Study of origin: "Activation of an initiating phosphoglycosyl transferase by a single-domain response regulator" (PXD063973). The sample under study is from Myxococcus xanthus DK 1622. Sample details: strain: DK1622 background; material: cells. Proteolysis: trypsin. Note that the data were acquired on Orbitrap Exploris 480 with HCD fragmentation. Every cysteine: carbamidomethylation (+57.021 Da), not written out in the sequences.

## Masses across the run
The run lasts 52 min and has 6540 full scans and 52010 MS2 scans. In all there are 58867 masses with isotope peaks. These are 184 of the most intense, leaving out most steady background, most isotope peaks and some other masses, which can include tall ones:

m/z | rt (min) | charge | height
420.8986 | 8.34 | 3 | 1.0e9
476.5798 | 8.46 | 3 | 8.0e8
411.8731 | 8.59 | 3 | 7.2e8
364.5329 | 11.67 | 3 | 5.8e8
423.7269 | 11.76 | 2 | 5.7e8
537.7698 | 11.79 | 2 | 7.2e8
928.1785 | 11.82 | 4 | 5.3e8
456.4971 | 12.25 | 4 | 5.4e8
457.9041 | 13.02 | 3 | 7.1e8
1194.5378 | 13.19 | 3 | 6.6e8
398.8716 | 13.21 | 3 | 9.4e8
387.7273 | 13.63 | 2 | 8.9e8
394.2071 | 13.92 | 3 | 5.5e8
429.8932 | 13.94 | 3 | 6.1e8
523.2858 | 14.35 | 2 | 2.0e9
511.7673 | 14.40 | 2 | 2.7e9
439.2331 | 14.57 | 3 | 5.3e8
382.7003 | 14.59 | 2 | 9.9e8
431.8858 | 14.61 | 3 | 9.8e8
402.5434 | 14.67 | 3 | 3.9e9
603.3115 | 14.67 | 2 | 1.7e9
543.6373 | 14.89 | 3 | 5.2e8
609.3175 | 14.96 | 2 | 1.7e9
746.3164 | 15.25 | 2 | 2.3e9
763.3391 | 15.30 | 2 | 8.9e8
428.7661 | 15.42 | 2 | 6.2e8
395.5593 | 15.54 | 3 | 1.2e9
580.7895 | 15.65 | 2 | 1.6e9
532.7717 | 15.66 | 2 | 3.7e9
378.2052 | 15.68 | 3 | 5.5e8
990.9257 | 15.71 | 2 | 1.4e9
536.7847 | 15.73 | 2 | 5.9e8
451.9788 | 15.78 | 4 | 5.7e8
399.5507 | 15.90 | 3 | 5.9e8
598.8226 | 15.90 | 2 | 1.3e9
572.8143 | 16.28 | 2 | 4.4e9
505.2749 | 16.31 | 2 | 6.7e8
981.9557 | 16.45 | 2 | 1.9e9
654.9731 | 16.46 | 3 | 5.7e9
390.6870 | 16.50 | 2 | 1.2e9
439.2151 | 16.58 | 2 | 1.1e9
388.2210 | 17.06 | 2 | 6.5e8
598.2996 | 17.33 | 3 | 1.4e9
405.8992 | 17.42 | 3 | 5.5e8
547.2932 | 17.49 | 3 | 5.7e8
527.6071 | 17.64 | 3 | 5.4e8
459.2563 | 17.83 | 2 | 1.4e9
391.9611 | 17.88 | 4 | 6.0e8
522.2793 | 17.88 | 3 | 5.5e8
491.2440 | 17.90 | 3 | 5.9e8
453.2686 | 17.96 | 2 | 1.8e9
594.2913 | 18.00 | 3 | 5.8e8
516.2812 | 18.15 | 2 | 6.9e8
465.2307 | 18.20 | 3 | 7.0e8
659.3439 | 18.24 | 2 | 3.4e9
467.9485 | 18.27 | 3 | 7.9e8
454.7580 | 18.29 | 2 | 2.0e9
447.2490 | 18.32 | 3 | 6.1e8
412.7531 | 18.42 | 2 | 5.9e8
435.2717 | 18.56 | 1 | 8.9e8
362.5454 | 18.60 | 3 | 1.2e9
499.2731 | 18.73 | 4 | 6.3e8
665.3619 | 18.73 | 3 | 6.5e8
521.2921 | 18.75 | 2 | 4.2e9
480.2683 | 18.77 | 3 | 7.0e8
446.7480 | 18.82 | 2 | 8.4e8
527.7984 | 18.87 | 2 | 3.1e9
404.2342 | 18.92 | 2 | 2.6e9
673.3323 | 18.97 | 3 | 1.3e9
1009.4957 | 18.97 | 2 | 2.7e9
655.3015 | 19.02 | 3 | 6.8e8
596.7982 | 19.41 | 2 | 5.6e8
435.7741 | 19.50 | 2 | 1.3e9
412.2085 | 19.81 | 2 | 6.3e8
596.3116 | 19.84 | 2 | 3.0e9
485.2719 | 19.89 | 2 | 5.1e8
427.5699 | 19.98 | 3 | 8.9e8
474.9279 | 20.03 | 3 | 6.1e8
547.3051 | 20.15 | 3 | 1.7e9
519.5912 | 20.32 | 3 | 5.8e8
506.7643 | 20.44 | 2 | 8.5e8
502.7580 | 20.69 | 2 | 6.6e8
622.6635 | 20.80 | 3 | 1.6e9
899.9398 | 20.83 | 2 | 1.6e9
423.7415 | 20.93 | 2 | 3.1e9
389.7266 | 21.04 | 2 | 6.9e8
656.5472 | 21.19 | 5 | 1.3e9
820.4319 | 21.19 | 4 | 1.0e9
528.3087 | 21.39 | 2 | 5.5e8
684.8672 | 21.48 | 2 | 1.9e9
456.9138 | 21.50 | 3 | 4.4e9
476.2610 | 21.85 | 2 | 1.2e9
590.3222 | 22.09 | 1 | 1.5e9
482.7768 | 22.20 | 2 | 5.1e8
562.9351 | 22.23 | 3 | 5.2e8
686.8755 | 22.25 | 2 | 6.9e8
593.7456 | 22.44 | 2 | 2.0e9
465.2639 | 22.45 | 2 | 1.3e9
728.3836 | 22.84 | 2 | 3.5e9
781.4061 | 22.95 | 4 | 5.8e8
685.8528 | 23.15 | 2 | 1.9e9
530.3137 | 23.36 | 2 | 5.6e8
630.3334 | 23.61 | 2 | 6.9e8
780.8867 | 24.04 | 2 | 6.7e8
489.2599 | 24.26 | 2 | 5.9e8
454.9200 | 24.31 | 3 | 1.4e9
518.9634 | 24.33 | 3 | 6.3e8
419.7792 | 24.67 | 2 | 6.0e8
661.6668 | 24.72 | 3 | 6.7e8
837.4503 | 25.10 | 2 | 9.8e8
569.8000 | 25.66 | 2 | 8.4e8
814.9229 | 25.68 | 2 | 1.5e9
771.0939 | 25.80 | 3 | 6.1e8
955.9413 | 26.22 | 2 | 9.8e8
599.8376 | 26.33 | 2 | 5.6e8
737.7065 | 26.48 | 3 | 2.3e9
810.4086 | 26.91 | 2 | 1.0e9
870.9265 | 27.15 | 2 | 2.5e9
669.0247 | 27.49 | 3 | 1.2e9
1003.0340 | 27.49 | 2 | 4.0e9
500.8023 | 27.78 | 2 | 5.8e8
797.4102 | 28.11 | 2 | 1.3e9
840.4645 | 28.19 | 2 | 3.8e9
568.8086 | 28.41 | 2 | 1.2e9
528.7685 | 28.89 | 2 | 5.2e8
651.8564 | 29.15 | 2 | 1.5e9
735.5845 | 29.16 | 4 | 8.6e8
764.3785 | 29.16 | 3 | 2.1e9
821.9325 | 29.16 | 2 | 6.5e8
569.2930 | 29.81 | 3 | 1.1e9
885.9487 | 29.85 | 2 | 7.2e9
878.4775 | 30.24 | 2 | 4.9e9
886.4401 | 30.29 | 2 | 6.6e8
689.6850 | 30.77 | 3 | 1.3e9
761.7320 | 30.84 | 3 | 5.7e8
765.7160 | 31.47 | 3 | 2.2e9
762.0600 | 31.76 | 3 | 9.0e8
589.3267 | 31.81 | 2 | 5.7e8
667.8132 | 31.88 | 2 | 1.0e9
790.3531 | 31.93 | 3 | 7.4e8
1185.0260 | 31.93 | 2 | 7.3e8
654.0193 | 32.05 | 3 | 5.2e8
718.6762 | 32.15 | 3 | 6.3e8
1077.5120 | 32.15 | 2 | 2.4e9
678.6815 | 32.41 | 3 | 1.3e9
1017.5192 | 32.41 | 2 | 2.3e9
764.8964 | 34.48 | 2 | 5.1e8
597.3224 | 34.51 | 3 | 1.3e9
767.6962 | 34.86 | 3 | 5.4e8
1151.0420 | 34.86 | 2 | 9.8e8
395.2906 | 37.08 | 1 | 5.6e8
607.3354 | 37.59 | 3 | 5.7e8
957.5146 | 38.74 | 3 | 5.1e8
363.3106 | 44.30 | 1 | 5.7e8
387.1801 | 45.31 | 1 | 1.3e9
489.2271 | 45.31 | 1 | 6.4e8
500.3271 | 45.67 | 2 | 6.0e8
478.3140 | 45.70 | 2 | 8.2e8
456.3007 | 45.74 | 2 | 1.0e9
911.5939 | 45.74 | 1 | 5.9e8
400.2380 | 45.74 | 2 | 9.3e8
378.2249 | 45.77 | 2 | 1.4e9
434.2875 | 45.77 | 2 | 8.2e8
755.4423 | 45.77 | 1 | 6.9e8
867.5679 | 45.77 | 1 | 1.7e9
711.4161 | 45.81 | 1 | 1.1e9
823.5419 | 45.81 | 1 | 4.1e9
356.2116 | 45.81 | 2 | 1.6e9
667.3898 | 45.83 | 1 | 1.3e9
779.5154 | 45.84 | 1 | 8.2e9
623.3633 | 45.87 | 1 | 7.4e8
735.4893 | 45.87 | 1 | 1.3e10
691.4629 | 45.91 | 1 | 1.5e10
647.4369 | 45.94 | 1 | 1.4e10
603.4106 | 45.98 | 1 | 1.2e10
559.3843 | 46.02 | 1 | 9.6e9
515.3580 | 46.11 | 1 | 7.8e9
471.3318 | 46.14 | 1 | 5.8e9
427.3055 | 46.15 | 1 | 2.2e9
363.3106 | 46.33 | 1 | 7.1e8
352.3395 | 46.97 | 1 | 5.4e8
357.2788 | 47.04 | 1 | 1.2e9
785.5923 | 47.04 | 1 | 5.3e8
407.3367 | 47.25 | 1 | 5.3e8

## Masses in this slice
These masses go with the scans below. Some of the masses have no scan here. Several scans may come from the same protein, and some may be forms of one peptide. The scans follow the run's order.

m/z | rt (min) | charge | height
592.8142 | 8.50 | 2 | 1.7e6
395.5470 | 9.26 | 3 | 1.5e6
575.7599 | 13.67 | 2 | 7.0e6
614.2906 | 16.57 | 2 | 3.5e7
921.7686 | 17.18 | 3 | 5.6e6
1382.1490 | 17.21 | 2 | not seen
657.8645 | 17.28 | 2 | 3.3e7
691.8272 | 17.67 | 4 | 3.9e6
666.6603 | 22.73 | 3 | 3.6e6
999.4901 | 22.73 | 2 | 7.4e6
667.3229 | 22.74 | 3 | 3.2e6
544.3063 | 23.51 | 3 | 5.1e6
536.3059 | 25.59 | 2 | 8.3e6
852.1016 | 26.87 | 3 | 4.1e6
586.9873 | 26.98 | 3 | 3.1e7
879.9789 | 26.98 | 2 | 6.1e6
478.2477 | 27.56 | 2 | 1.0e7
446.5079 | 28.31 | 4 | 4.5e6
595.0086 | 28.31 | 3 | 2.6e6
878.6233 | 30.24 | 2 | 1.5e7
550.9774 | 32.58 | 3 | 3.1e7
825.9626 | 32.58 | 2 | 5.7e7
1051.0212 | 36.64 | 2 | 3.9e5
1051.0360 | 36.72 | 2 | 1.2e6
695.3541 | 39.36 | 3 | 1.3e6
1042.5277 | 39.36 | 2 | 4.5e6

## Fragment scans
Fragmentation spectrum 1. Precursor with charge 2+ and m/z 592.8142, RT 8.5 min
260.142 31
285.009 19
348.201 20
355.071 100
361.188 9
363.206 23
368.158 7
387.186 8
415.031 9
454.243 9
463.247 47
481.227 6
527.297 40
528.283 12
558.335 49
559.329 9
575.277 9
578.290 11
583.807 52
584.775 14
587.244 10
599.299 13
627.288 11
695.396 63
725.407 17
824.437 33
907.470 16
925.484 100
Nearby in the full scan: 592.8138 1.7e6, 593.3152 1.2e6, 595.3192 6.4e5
Possible identities: {"MKTEHGVNIR": "99%"}
Fragment ions:
558.335: y5
695.396: y6
348.201: y6(2+)
824.437: y7
925.484: y8
463.247: y8(2+)
527.297: y9(2+)
260.142: b2
361.188: b3
627.288: b5
907.470: y8-18
454.243: y8-18(2+)
599.299: a5
583.807: precursor-18(2+)
368.158: internal TEH

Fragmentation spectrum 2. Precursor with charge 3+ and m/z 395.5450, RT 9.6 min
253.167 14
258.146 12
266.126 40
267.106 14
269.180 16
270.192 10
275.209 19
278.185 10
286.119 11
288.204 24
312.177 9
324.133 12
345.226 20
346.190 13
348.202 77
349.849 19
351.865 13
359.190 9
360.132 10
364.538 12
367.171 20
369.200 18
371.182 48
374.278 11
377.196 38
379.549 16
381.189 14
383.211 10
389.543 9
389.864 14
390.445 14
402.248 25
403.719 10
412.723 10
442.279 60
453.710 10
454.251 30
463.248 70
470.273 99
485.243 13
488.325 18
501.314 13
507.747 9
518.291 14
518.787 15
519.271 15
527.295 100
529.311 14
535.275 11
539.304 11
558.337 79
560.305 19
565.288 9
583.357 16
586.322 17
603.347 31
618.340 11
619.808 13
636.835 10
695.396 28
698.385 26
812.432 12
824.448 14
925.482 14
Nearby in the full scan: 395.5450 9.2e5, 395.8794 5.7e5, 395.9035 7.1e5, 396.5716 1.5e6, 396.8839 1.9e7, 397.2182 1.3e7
Same neutral mass as scan 1, in a different charge state. Shared peaks include that scan's y5, y6, y6(2+), y8, y8(2+) and y9(2+).
Possible identities: {"MKTEHGVNIR": "99%"}
Fragment ions:
288.204: y2
402.248: y3
501.314: y4
558.337: y5
695.396: y6
348.202: y6(2+)
412.723: y7(2+)
925.482: y8
463.248: y8(2+)
527.295: y9(2+)
351.865: y9(3+)
270.192: y2-18
403.719: y7-18(2+)
518.291: y9-18(2+)
518.787: y9-17(2+)
389.543: precursor-18(3+)
324.133: internal EHG

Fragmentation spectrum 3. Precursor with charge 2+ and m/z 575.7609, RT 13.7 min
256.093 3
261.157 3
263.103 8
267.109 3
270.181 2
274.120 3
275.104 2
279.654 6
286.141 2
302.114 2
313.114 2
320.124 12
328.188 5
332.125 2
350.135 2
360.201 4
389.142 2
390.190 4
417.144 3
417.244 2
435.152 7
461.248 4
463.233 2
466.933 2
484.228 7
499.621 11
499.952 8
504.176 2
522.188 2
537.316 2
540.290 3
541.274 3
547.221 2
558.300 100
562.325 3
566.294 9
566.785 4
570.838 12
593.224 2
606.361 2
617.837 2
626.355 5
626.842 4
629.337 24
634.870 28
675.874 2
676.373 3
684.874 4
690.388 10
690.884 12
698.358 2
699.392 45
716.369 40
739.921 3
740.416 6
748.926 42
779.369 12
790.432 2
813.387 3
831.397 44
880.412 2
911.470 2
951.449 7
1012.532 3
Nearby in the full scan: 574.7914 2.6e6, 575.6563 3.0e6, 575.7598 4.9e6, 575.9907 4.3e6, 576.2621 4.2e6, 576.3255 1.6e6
Possible identities: {"DGFDSAPTGGAR": "99%"}
Fragment ions:
360.201: y4
461.248: y5
558.300: y6
279.654: y6(2+)
629.337: y7
716.369: y8
831.397: y9
320.124: b3
435.152: b4
522.188: b5
593.224: b6
540.290: y6-18
541.274: y6-17
698.358: y8-18
813.387: y9-18
302.114: b3-18
417.144: b4-18
504.176: b5-18
263.103: internal FD
332.125: internal FDS-18
350.135: internal FDS

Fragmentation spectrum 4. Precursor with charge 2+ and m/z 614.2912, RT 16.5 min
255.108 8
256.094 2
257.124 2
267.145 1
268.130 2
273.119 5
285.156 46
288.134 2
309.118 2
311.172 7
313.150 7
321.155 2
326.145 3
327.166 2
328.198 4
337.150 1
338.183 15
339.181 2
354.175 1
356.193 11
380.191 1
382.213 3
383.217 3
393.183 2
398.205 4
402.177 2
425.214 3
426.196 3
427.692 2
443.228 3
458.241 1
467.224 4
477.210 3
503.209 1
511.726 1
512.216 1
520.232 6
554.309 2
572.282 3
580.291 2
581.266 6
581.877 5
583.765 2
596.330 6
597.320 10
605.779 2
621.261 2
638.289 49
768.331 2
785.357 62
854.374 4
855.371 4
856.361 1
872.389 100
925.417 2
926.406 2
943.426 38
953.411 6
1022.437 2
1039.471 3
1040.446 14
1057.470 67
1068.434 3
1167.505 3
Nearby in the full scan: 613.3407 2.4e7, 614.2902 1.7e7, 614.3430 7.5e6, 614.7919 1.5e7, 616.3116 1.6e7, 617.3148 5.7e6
Possible identities: {"AVNASFGNEYR": "99%"}
Fragment ions:
338.183: y2
467.224: y3
581.266: y4
638.289: y5
785.357: y6
393.183: y6(2+)
872.389: y7
943.426: y8
1057.470: y9
285.156: b3
356.193: b4
443.228: b5
321.155: y2-17
621.261: y5-17
768.331: y6-17
854.374: y7-18
855.371: y7-17
427.692: y7-18(2+)
925.417: y8-18
926.406: y8-17
1040.446: y9-17
520.232: y9-18(2+)
267.145: b3-18
268.130: b3-17
425.214: b5-18
426.196: b5-17
572.282: b6-18
328.198: a4
605.779: precursor-17(2+)
255.108: internal NAS-18
273.119: internal NAS

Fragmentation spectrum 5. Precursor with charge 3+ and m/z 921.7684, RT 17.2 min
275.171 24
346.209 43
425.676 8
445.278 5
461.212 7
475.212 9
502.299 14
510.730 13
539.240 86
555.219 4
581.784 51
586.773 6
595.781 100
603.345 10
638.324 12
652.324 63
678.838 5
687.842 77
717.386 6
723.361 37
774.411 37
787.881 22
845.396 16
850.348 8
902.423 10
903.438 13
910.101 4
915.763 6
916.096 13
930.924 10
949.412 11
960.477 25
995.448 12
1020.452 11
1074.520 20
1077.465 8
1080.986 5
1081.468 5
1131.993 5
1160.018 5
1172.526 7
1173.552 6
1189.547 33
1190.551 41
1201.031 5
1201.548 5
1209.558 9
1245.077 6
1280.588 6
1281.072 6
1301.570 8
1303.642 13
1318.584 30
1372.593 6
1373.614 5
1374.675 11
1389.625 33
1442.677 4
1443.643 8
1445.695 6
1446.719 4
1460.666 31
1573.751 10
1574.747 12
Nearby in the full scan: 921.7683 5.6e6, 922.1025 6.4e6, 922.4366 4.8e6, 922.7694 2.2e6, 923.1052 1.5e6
Possible identities: {"GSGTDHGTHVAGIIAAEDNGEGNTGVAAGK": "99%"}
Fragment ions:
275.171: y3
346.209: y4
445.278: y5
502.299: y6
603.345: y7
717.386: y8
774.411: y9
960.477: y11
1074.520: y12
1189.547: y13
1318.584: y14
1389.625: y15
1460.666: y16
1573.751: y17
555.219: b6
850.348: b9
425.676: b9(2+)
949.412: b10
475.212: b10(2+)
1020.452: b11
510.730: b11(2+)
1077.465: b12
539.240: b12(2+)
1190.551: b13
595.781: b13(2+)
1303.642: b14
652.324: b14(2+)
1374.675: b15
687.842: b15(2+)
723.361: b16(2+)
1574.747: b17
787.881: b17(2+)
845.396: b18(2+)
902.423: b19(2+)
930.924: b20(2+)
995.448: b21(2+)
1080.986: b23(2+)
1160.018: b25(2+)
1209.558: b26(2+)
1245.077: b27(2+)
1280.588: b28(2+)
1301.570: y14-17
1372.593: y15-17
1443.643: y16-17
586.773: b13-18(2+)
678.838: b15-18(2+)
1201.031: b26-17(2+)
915.763: precursor-18(3+)
916.096: precursor-17(3+)

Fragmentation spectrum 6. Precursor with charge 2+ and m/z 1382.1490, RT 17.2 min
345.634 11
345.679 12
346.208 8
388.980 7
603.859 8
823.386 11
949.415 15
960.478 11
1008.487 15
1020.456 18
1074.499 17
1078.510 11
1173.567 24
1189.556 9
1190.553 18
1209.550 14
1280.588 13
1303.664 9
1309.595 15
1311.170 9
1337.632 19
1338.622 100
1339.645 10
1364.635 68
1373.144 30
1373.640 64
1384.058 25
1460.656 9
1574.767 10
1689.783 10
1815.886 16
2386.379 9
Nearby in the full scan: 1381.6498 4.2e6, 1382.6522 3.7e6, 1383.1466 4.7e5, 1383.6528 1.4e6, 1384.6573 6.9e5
The same neutral mass as scan 5, in a different charge state and at about the same time. The peaks in common include that scan's b17, b26(2+), b28(2+), y4, y11, y12, y13 and y16.
Possible identities: {"GSGTDHGTHVAGIIAAEDNGEGNTGVAAGK": "90%"}
Fragment ions:
346.208: y4
960.478: y11
1074.499: y12
1189.556: y13
1460.656: y16
1173.567: y25(2+)
949.415: b10
1020.456: b11
1190.553: b13
1303.664: b14
1574.767: b17
1689.783: b18
1209.550: b26(2+)
1280.588: b28(2+)
1373.144: precursor-18(2+)
1373.640: precursor-17(2+)

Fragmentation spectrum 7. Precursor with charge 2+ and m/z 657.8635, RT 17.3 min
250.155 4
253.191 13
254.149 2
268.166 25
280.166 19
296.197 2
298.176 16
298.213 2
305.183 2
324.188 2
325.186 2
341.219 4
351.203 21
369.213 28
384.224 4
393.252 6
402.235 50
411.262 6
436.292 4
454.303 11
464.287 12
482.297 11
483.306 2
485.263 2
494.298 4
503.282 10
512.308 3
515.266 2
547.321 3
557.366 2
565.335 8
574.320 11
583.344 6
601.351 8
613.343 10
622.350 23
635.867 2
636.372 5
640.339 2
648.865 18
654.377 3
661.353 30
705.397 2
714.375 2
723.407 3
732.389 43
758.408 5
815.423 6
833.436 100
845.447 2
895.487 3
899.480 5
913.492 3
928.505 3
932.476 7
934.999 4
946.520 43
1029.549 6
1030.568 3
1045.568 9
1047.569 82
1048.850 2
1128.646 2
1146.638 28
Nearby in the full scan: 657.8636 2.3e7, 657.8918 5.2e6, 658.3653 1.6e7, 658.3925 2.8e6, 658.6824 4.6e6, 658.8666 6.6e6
Possible identities: {"APVTLTASATPSAK": "99%"}
Fragment ions:
305.183: y3
402.235: y4
503.282: y5
574.320: y6
661.353: y7
732.389: y8
833.436: y9
946.520: y10
1047.569: y11
1146.638: y12
622.350: y13(2+)
268.166: b3
369.213: b4
482.297: b5
583.344: b6
654.377: b7
913.492: b10
384.224: y4-18
714.375: y8-18
815.423: y9-18
928.505: y10-18
1029.549: y11-18
613.343: y13-18(2+)
250.155: b3-18
351.203: b4-18
464.287: b5-18
565.335: b6-18
636.372: b7-18
723.407: b8-18
895.487: b10-18
341.219: a4
454.303: a5
648.865: precursor-18(2+)
280.166: internal PVT-18
298.176: internal PVT
411.262: internal PVTL
512.308: internal PVTLT

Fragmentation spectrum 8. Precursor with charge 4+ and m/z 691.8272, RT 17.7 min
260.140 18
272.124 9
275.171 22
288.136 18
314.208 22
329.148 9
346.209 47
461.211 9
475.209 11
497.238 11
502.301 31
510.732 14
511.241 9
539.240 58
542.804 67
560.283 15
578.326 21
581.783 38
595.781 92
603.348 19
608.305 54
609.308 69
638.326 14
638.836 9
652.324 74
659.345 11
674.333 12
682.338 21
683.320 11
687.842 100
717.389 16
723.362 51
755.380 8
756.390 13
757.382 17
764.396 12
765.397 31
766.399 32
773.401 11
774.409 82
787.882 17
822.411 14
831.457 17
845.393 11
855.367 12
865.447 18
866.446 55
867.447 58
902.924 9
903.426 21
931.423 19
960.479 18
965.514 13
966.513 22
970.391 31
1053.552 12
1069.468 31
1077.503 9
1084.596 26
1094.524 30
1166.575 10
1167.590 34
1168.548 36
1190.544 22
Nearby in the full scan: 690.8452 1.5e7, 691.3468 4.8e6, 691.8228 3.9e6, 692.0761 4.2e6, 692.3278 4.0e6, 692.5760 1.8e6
Possible identities: {"GSGTDHGTHVAGIIAAEDNGEGNTGVAAGK via the M+1 peak": "60%", "GSGTDHGTHVAGIIAAEDN[Deamidated]GEGNTGVAAGK": "40%"}
A deamidated peptide is hard to tell from a heavier isotope of the unmodified one.
Fragment ions (first sequence):
275.171: y3
346.209: y4
502.301: y6
603.348: y7
717.389: y8
774.409: y9
960.479: y11
475.209: b10(2+)
510.732: b11(2+)
539.240: b12(2+)
1190.544: b13
595.781: b13(2+)
652.324: b14(2+)
687.842: b15(2+)
723.362: b16(2+)
787.882: b17(2+)
845.393: b18(2+)
756.390: y9-18
757.382: y9-17
272.124: internal AAE

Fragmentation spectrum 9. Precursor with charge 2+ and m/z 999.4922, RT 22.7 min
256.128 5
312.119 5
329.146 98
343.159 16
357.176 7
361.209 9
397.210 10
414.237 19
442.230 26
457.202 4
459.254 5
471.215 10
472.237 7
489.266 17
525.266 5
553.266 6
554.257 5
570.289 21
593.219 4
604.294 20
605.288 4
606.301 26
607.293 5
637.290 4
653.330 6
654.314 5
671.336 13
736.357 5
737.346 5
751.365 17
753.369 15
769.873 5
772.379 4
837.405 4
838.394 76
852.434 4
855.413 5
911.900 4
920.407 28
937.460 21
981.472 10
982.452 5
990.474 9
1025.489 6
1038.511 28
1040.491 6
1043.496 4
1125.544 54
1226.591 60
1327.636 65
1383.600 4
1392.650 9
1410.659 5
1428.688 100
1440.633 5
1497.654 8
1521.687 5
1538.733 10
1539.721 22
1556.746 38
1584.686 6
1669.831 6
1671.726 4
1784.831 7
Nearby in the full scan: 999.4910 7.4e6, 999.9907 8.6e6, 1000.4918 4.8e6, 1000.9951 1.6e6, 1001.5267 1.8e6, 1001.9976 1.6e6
Possible identities: {"VNDLQTTTSTVSFDQDVK": "90%"}
Fragment ions:
361.209: y3
489.266: y4
604.294: y5
751.365: y6
838.394: y7
937.460: y8
1038.511: y9
1125.544: y10
1226.591: y11
1327.636: y12
1428.688: y13
1556.746: y14
1669.831: y15
329.146: b3
442.230: b4
570.289: b5
671.336: b6
772.379: b7
472.237: y4-17
605.288: y11-17(2+)
1538.733: y14-18
1539.721: y14-17
769.873: y14-18(2+)
312.119: b3-17
553.266: b5-17
653.330: b6-18
654.314: b6-17
855.413: b8-18
1043.496: b10-18
414.237: a4
990.474: precursor-18(2+)
343.159: internal NDL
357.176: internal DLQ
Probable second peptide in the scan: SAPASSGGGGGGDGMVFPNYGR/2 at m/z 999.44, with b3 256.128, y5 606.301, y6 753.369, y7 852.434, y15 1440.633, y16 1497.654, y17 1584.686, y18 1671.726

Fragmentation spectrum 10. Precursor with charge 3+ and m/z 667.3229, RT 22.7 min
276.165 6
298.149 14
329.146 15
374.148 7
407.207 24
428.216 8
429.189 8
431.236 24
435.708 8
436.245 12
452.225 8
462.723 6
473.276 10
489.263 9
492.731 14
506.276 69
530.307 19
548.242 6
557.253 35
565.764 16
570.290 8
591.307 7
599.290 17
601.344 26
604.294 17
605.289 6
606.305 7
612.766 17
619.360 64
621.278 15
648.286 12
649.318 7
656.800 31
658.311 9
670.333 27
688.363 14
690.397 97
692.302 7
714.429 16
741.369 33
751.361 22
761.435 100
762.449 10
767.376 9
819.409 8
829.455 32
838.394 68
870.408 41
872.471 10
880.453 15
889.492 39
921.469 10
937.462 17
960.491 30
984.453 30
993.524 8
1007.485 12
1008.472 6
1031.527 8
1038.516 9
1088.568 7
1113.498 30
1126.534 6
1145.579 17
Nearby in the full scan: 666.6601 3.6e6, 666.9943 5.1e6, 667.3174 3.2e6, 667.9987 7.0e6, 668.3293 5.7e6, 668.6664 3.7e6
Possible identities: {"VNDLQ[Deamidated]TTTSTVSFDQDVK via the M+1 peak": "40%", "VNDLQTTTSTVSFDQDVK via the M+2 peak": "35%", "VN[Deamidated]DLQTTTSTVSFDQDVK via the M+1 peak": "15%"}
A deamidated peptide is hard to tell from a heavier isotope of the unmodified one.
Fragment ions (first sequence):
489.263: y4
604.294: y5
751.361: y6
838.394: y7
937.462: y8
1038.516: y9
329.146: b3
605.289: y11-17(2+)

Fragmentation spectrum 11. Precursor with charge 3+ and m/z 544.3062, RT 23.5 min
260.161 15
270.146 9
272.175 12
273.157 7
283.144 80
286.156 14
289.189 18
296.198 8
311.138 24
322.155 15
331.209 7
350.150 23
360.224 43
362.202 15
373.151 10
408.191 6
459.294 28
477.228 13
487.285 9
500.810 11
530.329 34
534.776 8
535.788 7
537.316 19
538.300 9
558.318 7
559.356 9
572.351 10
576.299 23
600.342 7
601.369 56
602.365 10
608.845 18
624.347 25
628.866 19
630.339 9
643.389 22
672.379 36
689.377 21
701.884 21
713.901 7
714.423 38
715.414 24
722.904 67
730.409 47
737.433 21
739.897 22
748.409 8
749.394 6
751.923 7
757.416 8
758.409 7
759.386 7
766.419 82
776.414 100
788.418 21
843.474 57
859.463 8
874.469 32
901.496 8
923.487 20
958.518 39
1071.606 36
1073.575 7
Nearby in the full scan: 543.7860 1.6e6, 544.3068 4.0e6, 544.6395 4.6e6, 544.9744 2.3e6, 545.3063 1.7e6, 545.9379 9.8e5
Possible identities: {"VSTSGKLDIEAAVAAAK": "99%"}
Fragment ions:
289.189: y3
360.224: y4
459.294: y5
530.329: y6
601.369: y7
730.409: y8
958.518: y10
1071.606: y11
628.866: y13(2+)
672.379: y14(2+)
722.904: y15(2+)
766.419: y16(2+)
788.418: b8
901.496: b9
713.901: y15-18(2+)
757.416: y16-18(2+)
270.146: b3-18
260.161: a3
538.300: precursor-18(3+)
273.157: internal SGK
Probable second peptide in the scan: YFSLVDSAGK/2 at m/z 543.78, with b2 311.138, y4 362.202, y5 477.228, y6 576.299, y8 776.414, y9 923.487

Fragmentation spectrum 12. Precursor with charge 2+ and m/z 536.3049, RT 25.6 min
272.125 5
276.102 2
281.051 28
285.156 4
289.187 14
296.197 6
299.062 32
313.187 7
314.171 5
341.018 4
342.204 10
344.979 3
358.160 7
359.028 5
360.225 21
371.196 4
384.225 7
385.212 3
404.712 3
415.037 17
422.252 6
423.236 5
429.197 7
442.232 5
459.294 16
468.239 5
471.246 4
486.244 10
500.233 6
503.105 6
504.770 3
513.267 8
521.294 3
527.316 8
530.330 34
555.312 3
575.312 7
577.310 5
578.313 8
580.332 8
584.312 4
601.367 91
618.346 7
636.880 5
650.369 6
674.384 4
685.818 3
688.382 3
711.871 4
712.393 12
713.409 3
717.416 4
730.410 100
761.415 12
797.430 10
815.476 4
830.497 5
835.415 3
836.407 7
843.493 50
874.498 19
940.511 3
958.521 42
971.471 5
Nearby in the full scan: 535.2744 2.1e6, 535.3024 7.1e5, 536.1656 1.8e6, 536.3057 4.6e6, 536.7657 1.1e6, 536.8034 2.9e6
Compared with scan 11, this peptide measures about 559.30 Da lighter. Shared peaks include scan 11's y3, y4, y5, y6, y7, y8 and y10. Shifted by that mass: scan 11's b9 to 342.204 (b3 here).
Possible identities: {"LDIEAAVAAAK": "99%"}
Fragment ions:
289.187: y3
360.225: y4
459.294: y5
530.330: y6
601.367: y7
730.410: y8
843.493: y9
422.252: y9(2+)
958.521: y10
342.204: b3
471.246: b4
712.393: b7
940.511: y10-18
272.125: internal EAA
313.187: internal AAVA
314.171: internal IEA
358.160: internal DIE
371.196: internal EAAV
385.212: internal IEAA
429.197: internal DIEA

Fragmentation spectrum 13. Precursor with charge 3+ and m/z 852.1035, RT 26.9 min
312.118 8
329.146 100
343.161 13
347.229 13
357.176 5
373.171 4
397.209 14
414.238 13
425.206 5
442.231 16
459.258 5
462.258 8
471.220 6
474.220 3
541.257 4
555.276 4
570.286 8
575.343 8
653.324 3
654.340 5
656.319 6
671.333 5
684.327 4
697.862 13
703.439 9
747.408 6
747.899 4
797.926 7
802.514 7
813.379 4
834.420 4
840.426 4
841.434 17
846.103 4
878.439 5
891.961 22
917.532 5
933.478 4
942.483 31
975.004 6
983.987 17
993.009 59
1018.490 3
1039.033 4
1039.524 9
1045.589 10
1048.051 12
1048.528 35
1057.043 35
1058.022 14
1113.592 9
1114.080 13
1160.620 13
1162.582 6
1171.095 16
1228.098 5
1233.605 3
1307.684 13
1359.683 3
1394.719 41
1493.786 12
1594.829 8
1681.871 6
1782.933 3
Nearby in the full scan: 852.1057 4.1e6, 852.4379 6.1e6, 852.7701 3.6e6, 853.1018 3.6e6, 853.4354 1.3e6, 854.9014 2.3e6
Compared with scan 9, the neutral mass is about 556.32 Da heavier. Recurring here: scan 9's b3, b4, b5 and b6. Moved by the same mass: scan 9's y3 to 917.532 (y8 here), y4 to 1045.589 (y9 here), y5 to 1160.620 (y10 here), y6 to 1307.684 (y11 here), y7 to 1394.719 (y12 here).
Possible identities: {"VNDLQTTTSTVSFDQDVKLDSLK": "99%"}
Fragment ions:
347.229: y3
462.258: y4
575.343: y5
703.439: y6
802.514: y7
917.532: y8
1045.589: y9
1160.620: y10
1307.684: y11
654.340: y11(2+)
1394.719: y12
697.862: y12(2+)
1493.786: y13
747.408: y13(2+)
1594.829: y14
797.926: y14(2+)
1681.871: y15
841.434: y15(2+)
1782.933: y16
891.961: y16(2+)
942.483: y17(2+)
993.009: y18(2+)
1057.043: y19(2+)
1113.592: y20(2+)
1171.095: y21(2+)
1228.098: y22(2+)
329.146: b3
442.231: b4
570.286: b5
671.333: b6
933.478: y17-18(2+)
1048.528: y19-17(2+)
1162.582: y21-17(2+)
312.118: b3-17
425.206: b4-17
653.324: b6-18
414.238: a4
846.103: precursor-18(3+)
343.161: internal NDL
357.176: internal DLQ
471.220: internal NDLQ

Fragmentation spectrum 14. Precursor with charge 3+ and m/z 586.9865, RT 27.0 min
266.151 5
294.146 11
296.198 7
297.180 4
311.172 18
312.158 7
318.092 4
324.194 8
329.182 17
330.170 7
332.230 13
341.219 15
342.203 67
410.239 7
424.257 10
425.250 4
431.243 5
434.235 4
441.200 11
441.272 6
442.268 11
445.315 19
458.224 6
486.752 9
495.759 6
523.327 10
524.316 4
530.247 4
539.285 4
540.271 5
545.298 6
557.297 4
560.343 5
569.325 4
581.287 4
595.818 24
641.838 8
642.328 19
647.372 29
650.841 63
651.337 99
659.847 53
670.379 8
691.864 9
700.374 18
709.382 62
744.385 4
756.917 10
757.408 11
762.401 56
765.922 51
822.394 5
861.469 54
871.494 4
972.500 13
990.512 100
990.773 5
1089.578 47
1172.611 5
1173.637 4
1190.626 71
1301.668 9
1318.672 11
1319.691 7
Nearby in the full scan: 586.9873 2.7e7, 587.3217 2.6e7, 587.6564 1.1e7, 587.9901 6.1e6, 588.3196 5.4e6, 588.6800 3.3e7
Possible identities: {"DLLVQTVEVDSDLKGK": "99%"}
Fragment ions:
332.230: y3
445.315: y4
560.343: y5
647.372: y6
324.194: y6(2+)
762.401: y7
861.469: y8
431.243: y8(2+)
990.512: y9
495.759: y9(2+)
1089.578: y10
545.298: y10(2+)
1190.626: y11
595.818: y11(2+)
659.847: y12(2+)
709.382: y13(2+)
765.922: y14(2+)
342.203: b3
441.272: b4
569.325: b5
670.379: b6
744.385: y7-18
972.500: y9-18
486.752: y9-18(2+)
1172.611: y11-18
1301.668: y12-17
650.841: y12-18(2+)
651.337: y12-17(2+)
700.374: y13-18(2+)
756.917: y14-18(2+)
757.408: y14-17(2+)
311.172: internal VQT-18
312.158: internal TVE-18
318.092: internal DSD
329.182: internal VQT
330.170: internal TVE
341.219: internal LVQ
442.268: internal LVQT
458.224: internal QTVE

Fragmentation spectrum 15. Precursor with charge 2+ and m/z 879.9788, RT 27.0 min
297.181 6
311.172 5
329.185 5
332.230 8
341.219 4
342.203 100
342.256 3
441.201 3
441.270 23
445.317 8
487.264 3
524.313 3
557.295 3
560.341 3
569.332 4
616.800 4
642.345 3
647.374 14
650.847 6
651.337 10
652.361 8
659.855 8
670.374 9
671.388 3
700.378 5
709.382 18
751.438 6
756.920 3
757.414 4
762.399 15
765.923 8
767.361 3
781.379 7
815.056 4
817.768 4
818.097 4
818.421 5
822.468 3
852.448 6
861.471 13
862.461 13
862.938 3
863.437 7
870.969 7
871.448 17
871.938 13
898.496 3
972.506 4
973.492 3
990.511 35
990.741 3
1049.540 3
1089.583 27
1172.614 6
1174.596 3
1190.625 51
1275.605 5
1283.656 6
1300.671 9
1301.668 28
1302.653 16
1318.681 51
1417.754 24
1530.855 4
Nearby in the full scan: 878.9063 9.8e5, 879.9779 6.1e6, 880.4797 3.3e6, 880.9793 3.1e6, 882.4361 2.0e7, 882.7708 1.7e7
The same neutral mass as scan 14, at another charge and at about the same time. Recurring here: scan 14's y7, y8, y9, y10, y11, y12(2+), y13(2+) and y14(2+).
Possible identities: {"DLLVQTVEVDSDLKGK": "99%"}
Fragment ions:
332.230: y3
445.317: y4
560.341: y5
647.374: y6
762.399: y7
861.471: y8
990.511: y9
1089.583: y10
1190.625: y11
1318.681: y12
659.855: y12(2+)
1417.754: y13
709.382: y13(2+)
1530.855: y14
765.923: y14(2+)
822.468: y15(2+)
342.203: b3
441.270: b4
569.332: b5
670.374: b6
898.496: b8
972.506: y9-18
973.492: y9-17
1172.614: y11-18
1300.671: y12-18
1301.668: y12-17
650.847: y12-18(2+)
651.337: y12-17(2+)
700.378: y13-18(2+)
756.920: y14-18(2+)
757.414: y14-17(2+)
652.361: b6-18
751.438: b7-18
870.969: precursor-18(2+)
311.172: internal VQT-18
329.185: internal VQT
341.219: internal LVQ

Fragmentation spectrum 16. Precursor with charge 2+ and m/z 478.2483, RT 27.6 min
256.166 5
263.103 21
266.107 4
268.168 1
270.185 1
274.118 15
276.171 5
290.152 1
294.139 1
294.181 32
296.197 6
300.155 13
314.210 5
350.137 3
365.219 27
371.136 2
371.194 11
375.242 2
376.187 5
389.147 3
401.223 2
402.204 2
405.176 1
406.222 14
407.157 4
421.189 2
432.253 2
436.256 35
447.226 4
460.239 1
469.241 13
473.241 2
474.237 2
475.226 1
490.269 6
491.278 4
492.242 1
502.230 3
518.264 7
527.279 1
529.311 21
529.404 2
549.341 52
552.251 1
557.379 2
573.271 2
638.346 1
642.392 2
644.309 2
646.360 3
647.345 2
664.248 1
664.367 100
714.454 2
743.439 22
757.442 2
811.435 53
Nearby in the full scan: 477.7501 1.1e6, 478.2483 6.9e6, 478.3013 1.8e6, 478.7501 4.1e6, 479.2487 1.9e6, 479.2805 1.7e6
Possible identities: {"GSFDLAAFK": "99%"}
Fragment ions:
294.181: y2
365.219: y3
436.256: y4
549.341: y5
664.367: y6
811.435: y7
406.222: y7(2+)
407.157: b4
276.171: y2-18
646.360: y6-18
647.345: y6-17
274.118: b3-18
389.147: b4-18
502.230: b5-18
573.271: b6-18
644.309: b7-18
469.241: precursor-18(2+)
256.166: internal LAA
263.103: internal FD
290.152: internal AAF
300.155: internal DLA
350.137: internal SFD
371.194: internal DLAA
376.187: internal FDL
447.226: internal FDLA
Probable second peptide in the scan: VITIPGLSR/2 at m/z 478.30, with b3 314.210, y5 529.311, y6 642.392, y7 743.439

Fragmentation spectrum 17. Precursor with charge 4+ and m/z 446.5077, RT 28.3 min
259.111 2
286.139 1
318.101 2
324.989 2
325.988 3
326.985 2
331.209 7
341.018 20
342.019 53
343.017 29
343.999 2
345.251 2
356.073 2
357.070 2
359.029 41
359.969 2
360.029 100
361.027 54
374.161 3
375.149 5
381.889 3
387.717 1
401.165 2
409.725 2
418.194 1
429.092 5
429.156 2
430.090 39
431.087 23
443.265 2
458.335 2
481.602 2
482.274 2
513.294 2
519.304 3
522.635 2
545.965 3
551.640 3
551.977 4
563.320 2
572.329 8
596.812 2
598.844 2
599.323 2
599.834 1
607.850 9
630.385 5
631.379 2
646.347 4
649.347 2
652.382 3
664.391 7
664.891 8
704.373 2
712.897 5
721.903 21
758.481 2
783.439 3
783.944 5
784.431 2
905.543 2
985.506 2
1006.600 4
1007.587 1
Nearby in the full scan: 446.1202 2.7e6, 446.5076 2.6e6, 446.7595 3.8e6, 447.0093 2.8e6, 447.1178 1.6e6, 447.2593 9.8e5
Possible identities: {"LNLDLAHTFKGDLVVK": "90%"}
Fragment ions:
345.251: y3
458.335: y4
630.385: y6
758.481: y7
905.543: y8
1006.600: y9
572.329: y10(2+)
381.889: y10(3+)
607.850: y11(2+)
664.391: y12(2+)
443.265: y12(3+)
721.903: y13(2+)
481.602: y13(3+)
519.304: y14(3+)
563.320: y10-18(2+)
598.844: y11-18(2+)
712.897: y13-18(2+)
664.891: y12(2+) iso1

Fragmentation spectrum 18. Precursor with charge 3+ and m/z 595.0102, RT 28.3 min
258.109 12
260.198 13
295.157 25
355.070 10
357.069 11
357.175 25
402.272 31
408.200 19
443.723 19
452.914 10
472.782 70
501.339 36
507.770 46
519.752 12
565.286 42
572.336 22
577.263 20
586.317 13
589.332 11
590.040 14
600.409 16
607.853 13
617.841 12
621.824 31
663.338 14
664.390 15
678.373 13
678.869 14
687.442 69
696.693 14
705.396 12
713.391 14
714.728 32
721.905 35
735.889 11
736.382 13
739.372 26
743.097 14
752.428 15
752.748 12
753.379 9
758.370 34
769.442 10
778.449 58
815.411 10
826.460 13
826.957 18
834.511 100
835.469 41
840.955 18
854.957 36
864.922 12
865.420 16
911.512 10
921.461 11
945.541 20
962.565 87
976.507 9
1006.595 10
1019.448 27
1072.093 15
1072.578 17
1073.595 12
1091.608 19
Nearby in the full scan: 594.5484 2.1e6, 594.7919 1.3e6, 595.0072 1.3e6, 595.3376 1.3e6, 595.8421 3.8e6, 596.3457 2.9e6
The same neutral mass as scan 17, in a different charge state and at about the same time. Recurring here: that scan's y9, y10(2+), y11(2+), y12(2+) and y13(2+).
Possible identities: {"LNLDLAHTFKGDLVVK": "99%"}
Fragment ions:
1006.595: y9
572.336: y10(2+)
607.853: y11(2+)
664.390: y12(2+)
721.905: y13(2+)
778.449: y14(2+)
835.469: y15(2+)
663.338: b12(2+)
713.391: y13-17(2+)
769.442: y14-18(2+)
826.460: y15-18(2+)
826.957: y15-17(2+)
589.332: precursor-17(3+)
Probable second peptide in the scan: VEQFSVVAALK/2 at m/z 595.84, with y2 260.198, b3 357.175, y4 402.272, y5 501.339, y6 600.409, y7 687.442, y8 834.511, y9 962.565, y10 1091.608

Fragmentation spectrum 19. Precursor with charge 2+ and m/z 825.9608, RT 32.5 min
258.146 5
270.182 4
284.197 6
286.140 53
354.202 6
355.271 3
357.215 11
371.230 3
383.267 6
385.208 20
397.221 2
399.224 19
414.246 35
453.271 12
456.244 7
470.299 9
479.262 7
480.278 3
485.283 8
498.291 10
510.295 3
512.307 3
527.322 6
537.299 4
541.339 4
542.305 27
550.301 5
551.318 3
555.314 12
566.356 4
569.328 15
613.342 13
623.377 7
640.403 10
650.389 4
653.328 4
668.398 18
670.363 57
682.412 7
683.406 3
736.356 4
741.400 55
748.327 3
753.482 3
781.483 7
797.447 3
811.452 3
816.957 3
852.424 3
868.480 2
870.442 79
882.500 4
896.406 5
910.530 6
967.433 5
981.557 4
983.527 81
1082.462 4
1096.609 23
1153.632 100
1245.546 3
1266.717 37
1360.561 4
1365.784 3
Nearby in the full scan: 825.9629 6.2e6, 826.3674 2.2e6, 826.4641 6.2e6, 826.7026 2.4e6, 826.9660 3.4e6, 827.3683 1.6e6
Possible identities: {"VGEVLGLLEAGAGAPAAR": "90%"}
Fragment ions:
414.246: y4
485.283: y5
542.305: y6
613.342: y7
670.363: y8
741.400: y9
870.442: y10
983.527: y11
1096.609: y12
1153.632: y13
1266.717: y14
1365.784: y15
286.140: b3
385.208: b4
498.291: b5
555.314: b6
668.398: b7
781.483: b8
910.530: b9
981.557: b10
397.221: y4-17
852.424: y10-18
480.278: b5-18
537.299: b6-18
650.389: b7-18
258.146: a3
357.215: a4
470.299: a5
527.322: a6
640.403: a7
753.482: a8
816.957: precursor-18(2+)
270.182: internal VLG
284.197: internal LGL
383.267: internal VLGL
399.224: internal GEVL
Probable second peptide in the scan: FAMETPALQQDYDACWAGFQK/3 at m/z 826.37, with y4 479.262, y5 550.301, y7 896.406, y11 1360.561

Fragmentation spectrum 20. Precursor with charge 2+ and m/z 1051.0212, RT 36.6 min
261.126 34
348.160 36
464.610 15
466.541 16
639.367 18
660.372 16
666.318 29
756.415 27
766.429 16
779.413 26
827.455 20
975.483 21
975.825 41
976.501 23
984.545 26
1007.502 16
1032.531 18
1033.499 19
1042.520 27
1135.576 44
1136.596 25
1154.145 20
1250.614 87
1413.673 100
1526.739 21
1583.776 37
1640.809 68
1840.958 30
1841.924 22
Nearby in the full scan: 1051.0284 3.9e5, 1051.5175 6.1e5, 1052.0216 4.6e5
Possible identities: {"IM[Oxidation]SLGGLYN[Deamidated]GADLLTNFER": "99%"}
Fragment ions:
666.318: y5
779.413: y6
1007.502: y8
1135.576: y10
1250.614: y11
1413.673: y12
1526.739: y13
1583.776: y14
1640.809: y15
261.126: b2
348.160: b3
1042.520: precursor-17(2+)

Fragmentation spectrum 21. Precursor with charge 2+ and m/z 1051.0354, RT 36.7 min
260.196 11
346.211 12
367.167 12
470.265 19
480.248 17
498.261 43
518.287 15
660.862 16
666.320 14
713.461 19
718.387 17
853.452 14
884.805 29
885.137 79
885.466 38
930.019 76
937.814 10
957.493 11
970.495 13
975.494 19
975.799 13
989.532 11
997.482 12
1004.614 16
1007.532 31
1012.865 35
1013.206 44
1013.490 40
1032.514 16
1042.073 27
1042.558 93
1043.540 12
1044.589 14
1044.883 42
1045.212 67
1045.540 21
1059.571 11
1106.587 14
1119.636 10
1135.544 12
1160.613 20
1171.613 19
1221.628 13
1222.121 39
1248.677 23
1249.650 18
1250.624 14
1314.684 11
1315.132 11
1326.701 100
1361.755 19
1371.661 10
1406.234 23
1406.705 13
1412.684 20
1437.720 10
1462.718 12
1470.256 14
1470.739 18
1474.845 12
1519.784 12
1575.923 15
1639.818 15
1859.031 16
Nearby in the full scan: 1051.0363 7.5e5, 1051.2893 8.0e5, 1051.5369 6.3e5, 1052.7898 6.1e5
Possible identities: {"IM[Oxidation]SLGGLYNGADLLTNFER via the M+1 peak": "30%"}
Fragment ions:
666.320: y5
1007.532: y8
1412.684: y12
1639.818: y15

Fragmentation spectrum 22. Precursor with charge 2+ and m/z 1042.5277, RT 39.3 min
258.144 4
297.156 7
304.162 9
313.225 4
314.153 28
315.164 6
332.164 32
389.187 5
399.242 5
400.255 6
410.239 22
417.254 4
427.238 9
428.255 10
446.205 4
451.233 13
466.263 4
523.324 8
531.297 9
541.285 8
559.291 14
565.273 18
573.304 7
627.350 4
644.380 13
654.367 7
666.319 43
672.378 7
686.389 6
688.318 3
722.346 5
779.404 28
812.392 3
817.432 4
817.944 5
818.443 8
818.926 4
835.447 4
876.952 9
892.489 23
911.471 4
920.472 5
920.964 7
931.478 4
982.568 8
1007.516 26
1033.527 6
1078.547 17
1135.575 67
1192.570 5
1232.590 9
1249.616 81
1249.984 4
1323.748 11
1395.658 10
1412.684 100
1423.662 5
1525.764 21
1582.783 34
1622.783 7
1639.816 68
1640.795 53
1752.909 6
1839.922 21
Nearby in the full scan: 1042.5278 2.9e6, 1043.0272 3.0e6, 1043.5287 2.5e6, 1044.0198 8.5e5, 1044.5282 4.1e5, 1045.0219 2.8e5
Compared with scan 20, this peptide measures about 16.99 Da lighter. Recurring here: scan 20's y5, y6, y8 and y10.
Possible identities: {"IMSLGGLYNGADLLTNFER": "99%"}
Fragment ions:
304.162: y2
451.233: y3
565.273: y4
666.319: y5
779.404: y6
892.489: y7
1007.516: y8
1078.547: y9
1135.575: y10
1249.616: y11
1412.684: y12
1525.764: y13
1582.783: y14
1639.816: y15
1752.909: y16
876.952: y16(2+)
1839.922: y17
920.472: y17(2+)
332.164: b3
559.291: b6
672.378: b7
835.447: b8
1192.570: b12
1232.590: y11-17
1395.658: y12-17
1622.783: y15-17
911.471: y17-18(2+)
314.153: b3-18
427.238: b4-18
541.285: b6-18
654.367: b7-18
817.432: b8-18
931.478: b9-18
531.297: a6
644.380: a7
1033.527: precursor-18(2+)
258.144: internal SLG
315.164: internal SLGG
389.187: internal MSLG

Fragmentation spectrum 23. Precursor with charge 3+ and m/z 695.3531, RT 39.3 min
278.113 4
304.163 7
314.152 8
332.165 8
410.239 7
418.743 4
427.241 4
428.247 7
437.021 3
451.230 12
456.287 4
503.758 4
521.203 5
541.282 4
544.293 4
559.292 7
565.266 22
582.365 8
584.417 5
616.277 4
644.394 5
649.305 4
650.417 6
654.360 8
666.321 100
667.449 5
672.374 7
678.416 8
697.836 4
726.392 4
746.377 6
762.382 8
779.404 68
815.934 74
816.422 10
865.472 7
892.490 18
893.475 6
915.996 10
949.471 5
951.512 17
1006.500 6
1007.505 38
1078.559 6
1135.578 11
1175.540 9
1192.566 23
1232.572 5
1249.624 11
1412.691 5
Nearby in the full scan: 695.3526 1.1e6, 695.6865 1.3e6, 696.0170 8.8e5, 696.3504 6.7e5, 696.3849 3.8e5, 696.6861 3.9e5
Same neutral mass as scan 22, in a different charge state and at about the same time. Recurring here: scan 22's y5, y6, y7, y8, y9, y10, y11 and y12.
Possible identities: {"IMSLGGLYNGADLLTNFER": "99%"}
Fragment ions:
304.163: y2
451.230: y3
565.266: y4
666.321: y5
779.404: y6
892.490: y7
1007.505: y8
1078.559: y9
1135.578: y10
1249.624: y11
1412.691: y12
332.165: b3
559.292: b6
672.374: b7
949.471: b9
1006.500: b10
1192.566: b12
649.305: y5-17
762.382: y6-17
1232.572: y11-17
697.836: y12-18(2+)
314.152: b3-18
427.241: b4-18
541.282: b6-18
654.360: b7-18
1175.540: b12-17
278.113: internal YN

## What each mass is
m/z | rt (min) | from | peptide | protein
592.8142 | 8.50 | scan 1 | MKTEHGVNIR | Peptidase, S8A (Subtilisin) subfamily (Q1DEK2)
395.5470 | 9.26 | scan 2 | MKTEHGVNIR | Peptidase, S8A (Subtilisin) subfamily (Q1DEK2)
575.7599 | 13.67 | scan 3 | DGFDSAPTGGAR | Peptidase, S8A (Subtilisin) subfamily (Q1DEK2)
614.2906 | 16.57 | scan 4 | AVNASFGNEYR | Peptidase, S8A (Subtilisin) subfamily (Q1DEK2)
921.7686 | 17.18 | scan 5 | GSGTDHGTHVAGIIAAEDNGEGNTGVAAGK | Peptidase, S8A (Subtilisin) subfamily (Q1DEK2)
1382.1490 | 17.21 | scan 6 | GSGTDHGTHVAGIIAAEDNGEGNTGVAAGK | Peptidase, S8A (Subtilisin) subfamily (Q1DEK2)
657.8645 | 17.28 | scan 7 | APVTLTASATPSAK | Peptidase, S8A (Subtilisin) subfamily (Q1DEK2)
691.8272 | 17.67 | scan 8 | GSGTDHGTHVAGIIAAEDNGEGNTGVAAGK via the M+1 peak (uncertain) | Peptidase, S8A (Subtilisin) subfamily (Q1DEK2)
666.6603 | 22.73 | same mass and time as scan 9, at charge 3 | VNDLQTTTSTVSFDQDVK | Peptidase, S8A (Subtilisin) subfamily (Q1DEK2)
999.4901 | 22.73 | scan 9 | VNDLQTTTSTVSFDQDVK | Peptidase, S8A (Subtilisin) subfamily (Q1DEK2)
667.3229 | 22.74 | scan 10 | VNDLQ[Deamidated]TTTSTVSFDQDVK via the M+1 peak (uncertain) | Peptidase, S8A (Subtilisin) subfamily (Q1DEK2)
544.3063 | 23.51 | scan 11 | VSTSGKLDIEAAVAAAK | Peptidase, S8A (Subtilisin) subfamily (Q1DEK2)
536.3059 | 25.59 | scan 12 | LDIEAAVAAAK | Peptidase, S8A (Subtilisin) subfamily (Q1DEK2)
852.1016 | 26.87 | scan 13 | VNDLQTTTSTVSFDQDVKLDSLK | Peptidase, S8A (Subtilisin) subfamily (Q1DEK2)
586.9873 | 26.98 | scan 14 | DLLVQTVEVDSDLKGK | Peptidase, S8A (Subtilisin) subfamily (Q1DEK2)
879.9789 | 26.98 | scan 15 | DLLVQTVEVDSDLKGK | Peptidase, S8A (Subtilisin) subfamily (Q1DEK2)
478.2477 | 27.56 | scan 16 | GSFDLAAFK | Peptidase, S8A (Subtilisin) subfamily (Q1DEK2)
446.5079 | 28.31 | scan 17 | LNLDLAHTFKGDLVVK | Peptidase, S8A (Subtilisin) subfamily (Q1DEK2)
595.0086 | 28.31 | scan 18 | LNLDLAHTFKGDLVVK | Peptidase, S8A (Subtilisin) subfamily (Q1DEK2)
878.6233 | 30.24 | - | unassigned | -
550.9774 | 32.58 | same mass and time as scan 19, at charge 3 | VGEVLGLLEAGAGAPAAR | -
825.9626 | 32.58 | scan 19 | VGEVLGLLEAGAGAPAAR | -
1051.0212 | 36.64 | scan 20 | IM[Oxidation]SLGGLYN[Deamidated]GADLLTNFER | Peptidase, S8A (Subtilisin) subfamily (Q1DEK2)
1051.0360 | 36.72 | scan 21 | IM[Oxidation]SLGGLYNGADLLTNFER via the M+1 peak (only a guess) | Peptidase, S8A (Subtilisin) subfamily (Q1DEK2), if the peptide is right
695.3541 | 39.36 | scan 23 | IMSLGGLYNGADLLTNFER | Peptidase, S8A (Subtilisin) subfamily (Q1DEK2)
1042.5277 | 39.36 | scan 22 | IMSLGGLYNGADLLTNFER | Peptidase, S8A (Subtilisin) subfamily (Q1DEK2)

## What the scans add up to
- Scans 1, 2, 3, 4, 5, 6, 7, 8, 9, 10, 11, 12, 13, 14, 15, 16, 17, 18, 20, 22 and 23: 13 peptides of Peptidase, S8A (Subtilisin) subfamily (MXAN_0653, Q1DEK2). These scans cover residues 109-120, 171-223, 247-255, 364-393, 396-414, 422-442 and 567-599 of its 611 residues. Scan 21 may belong here too.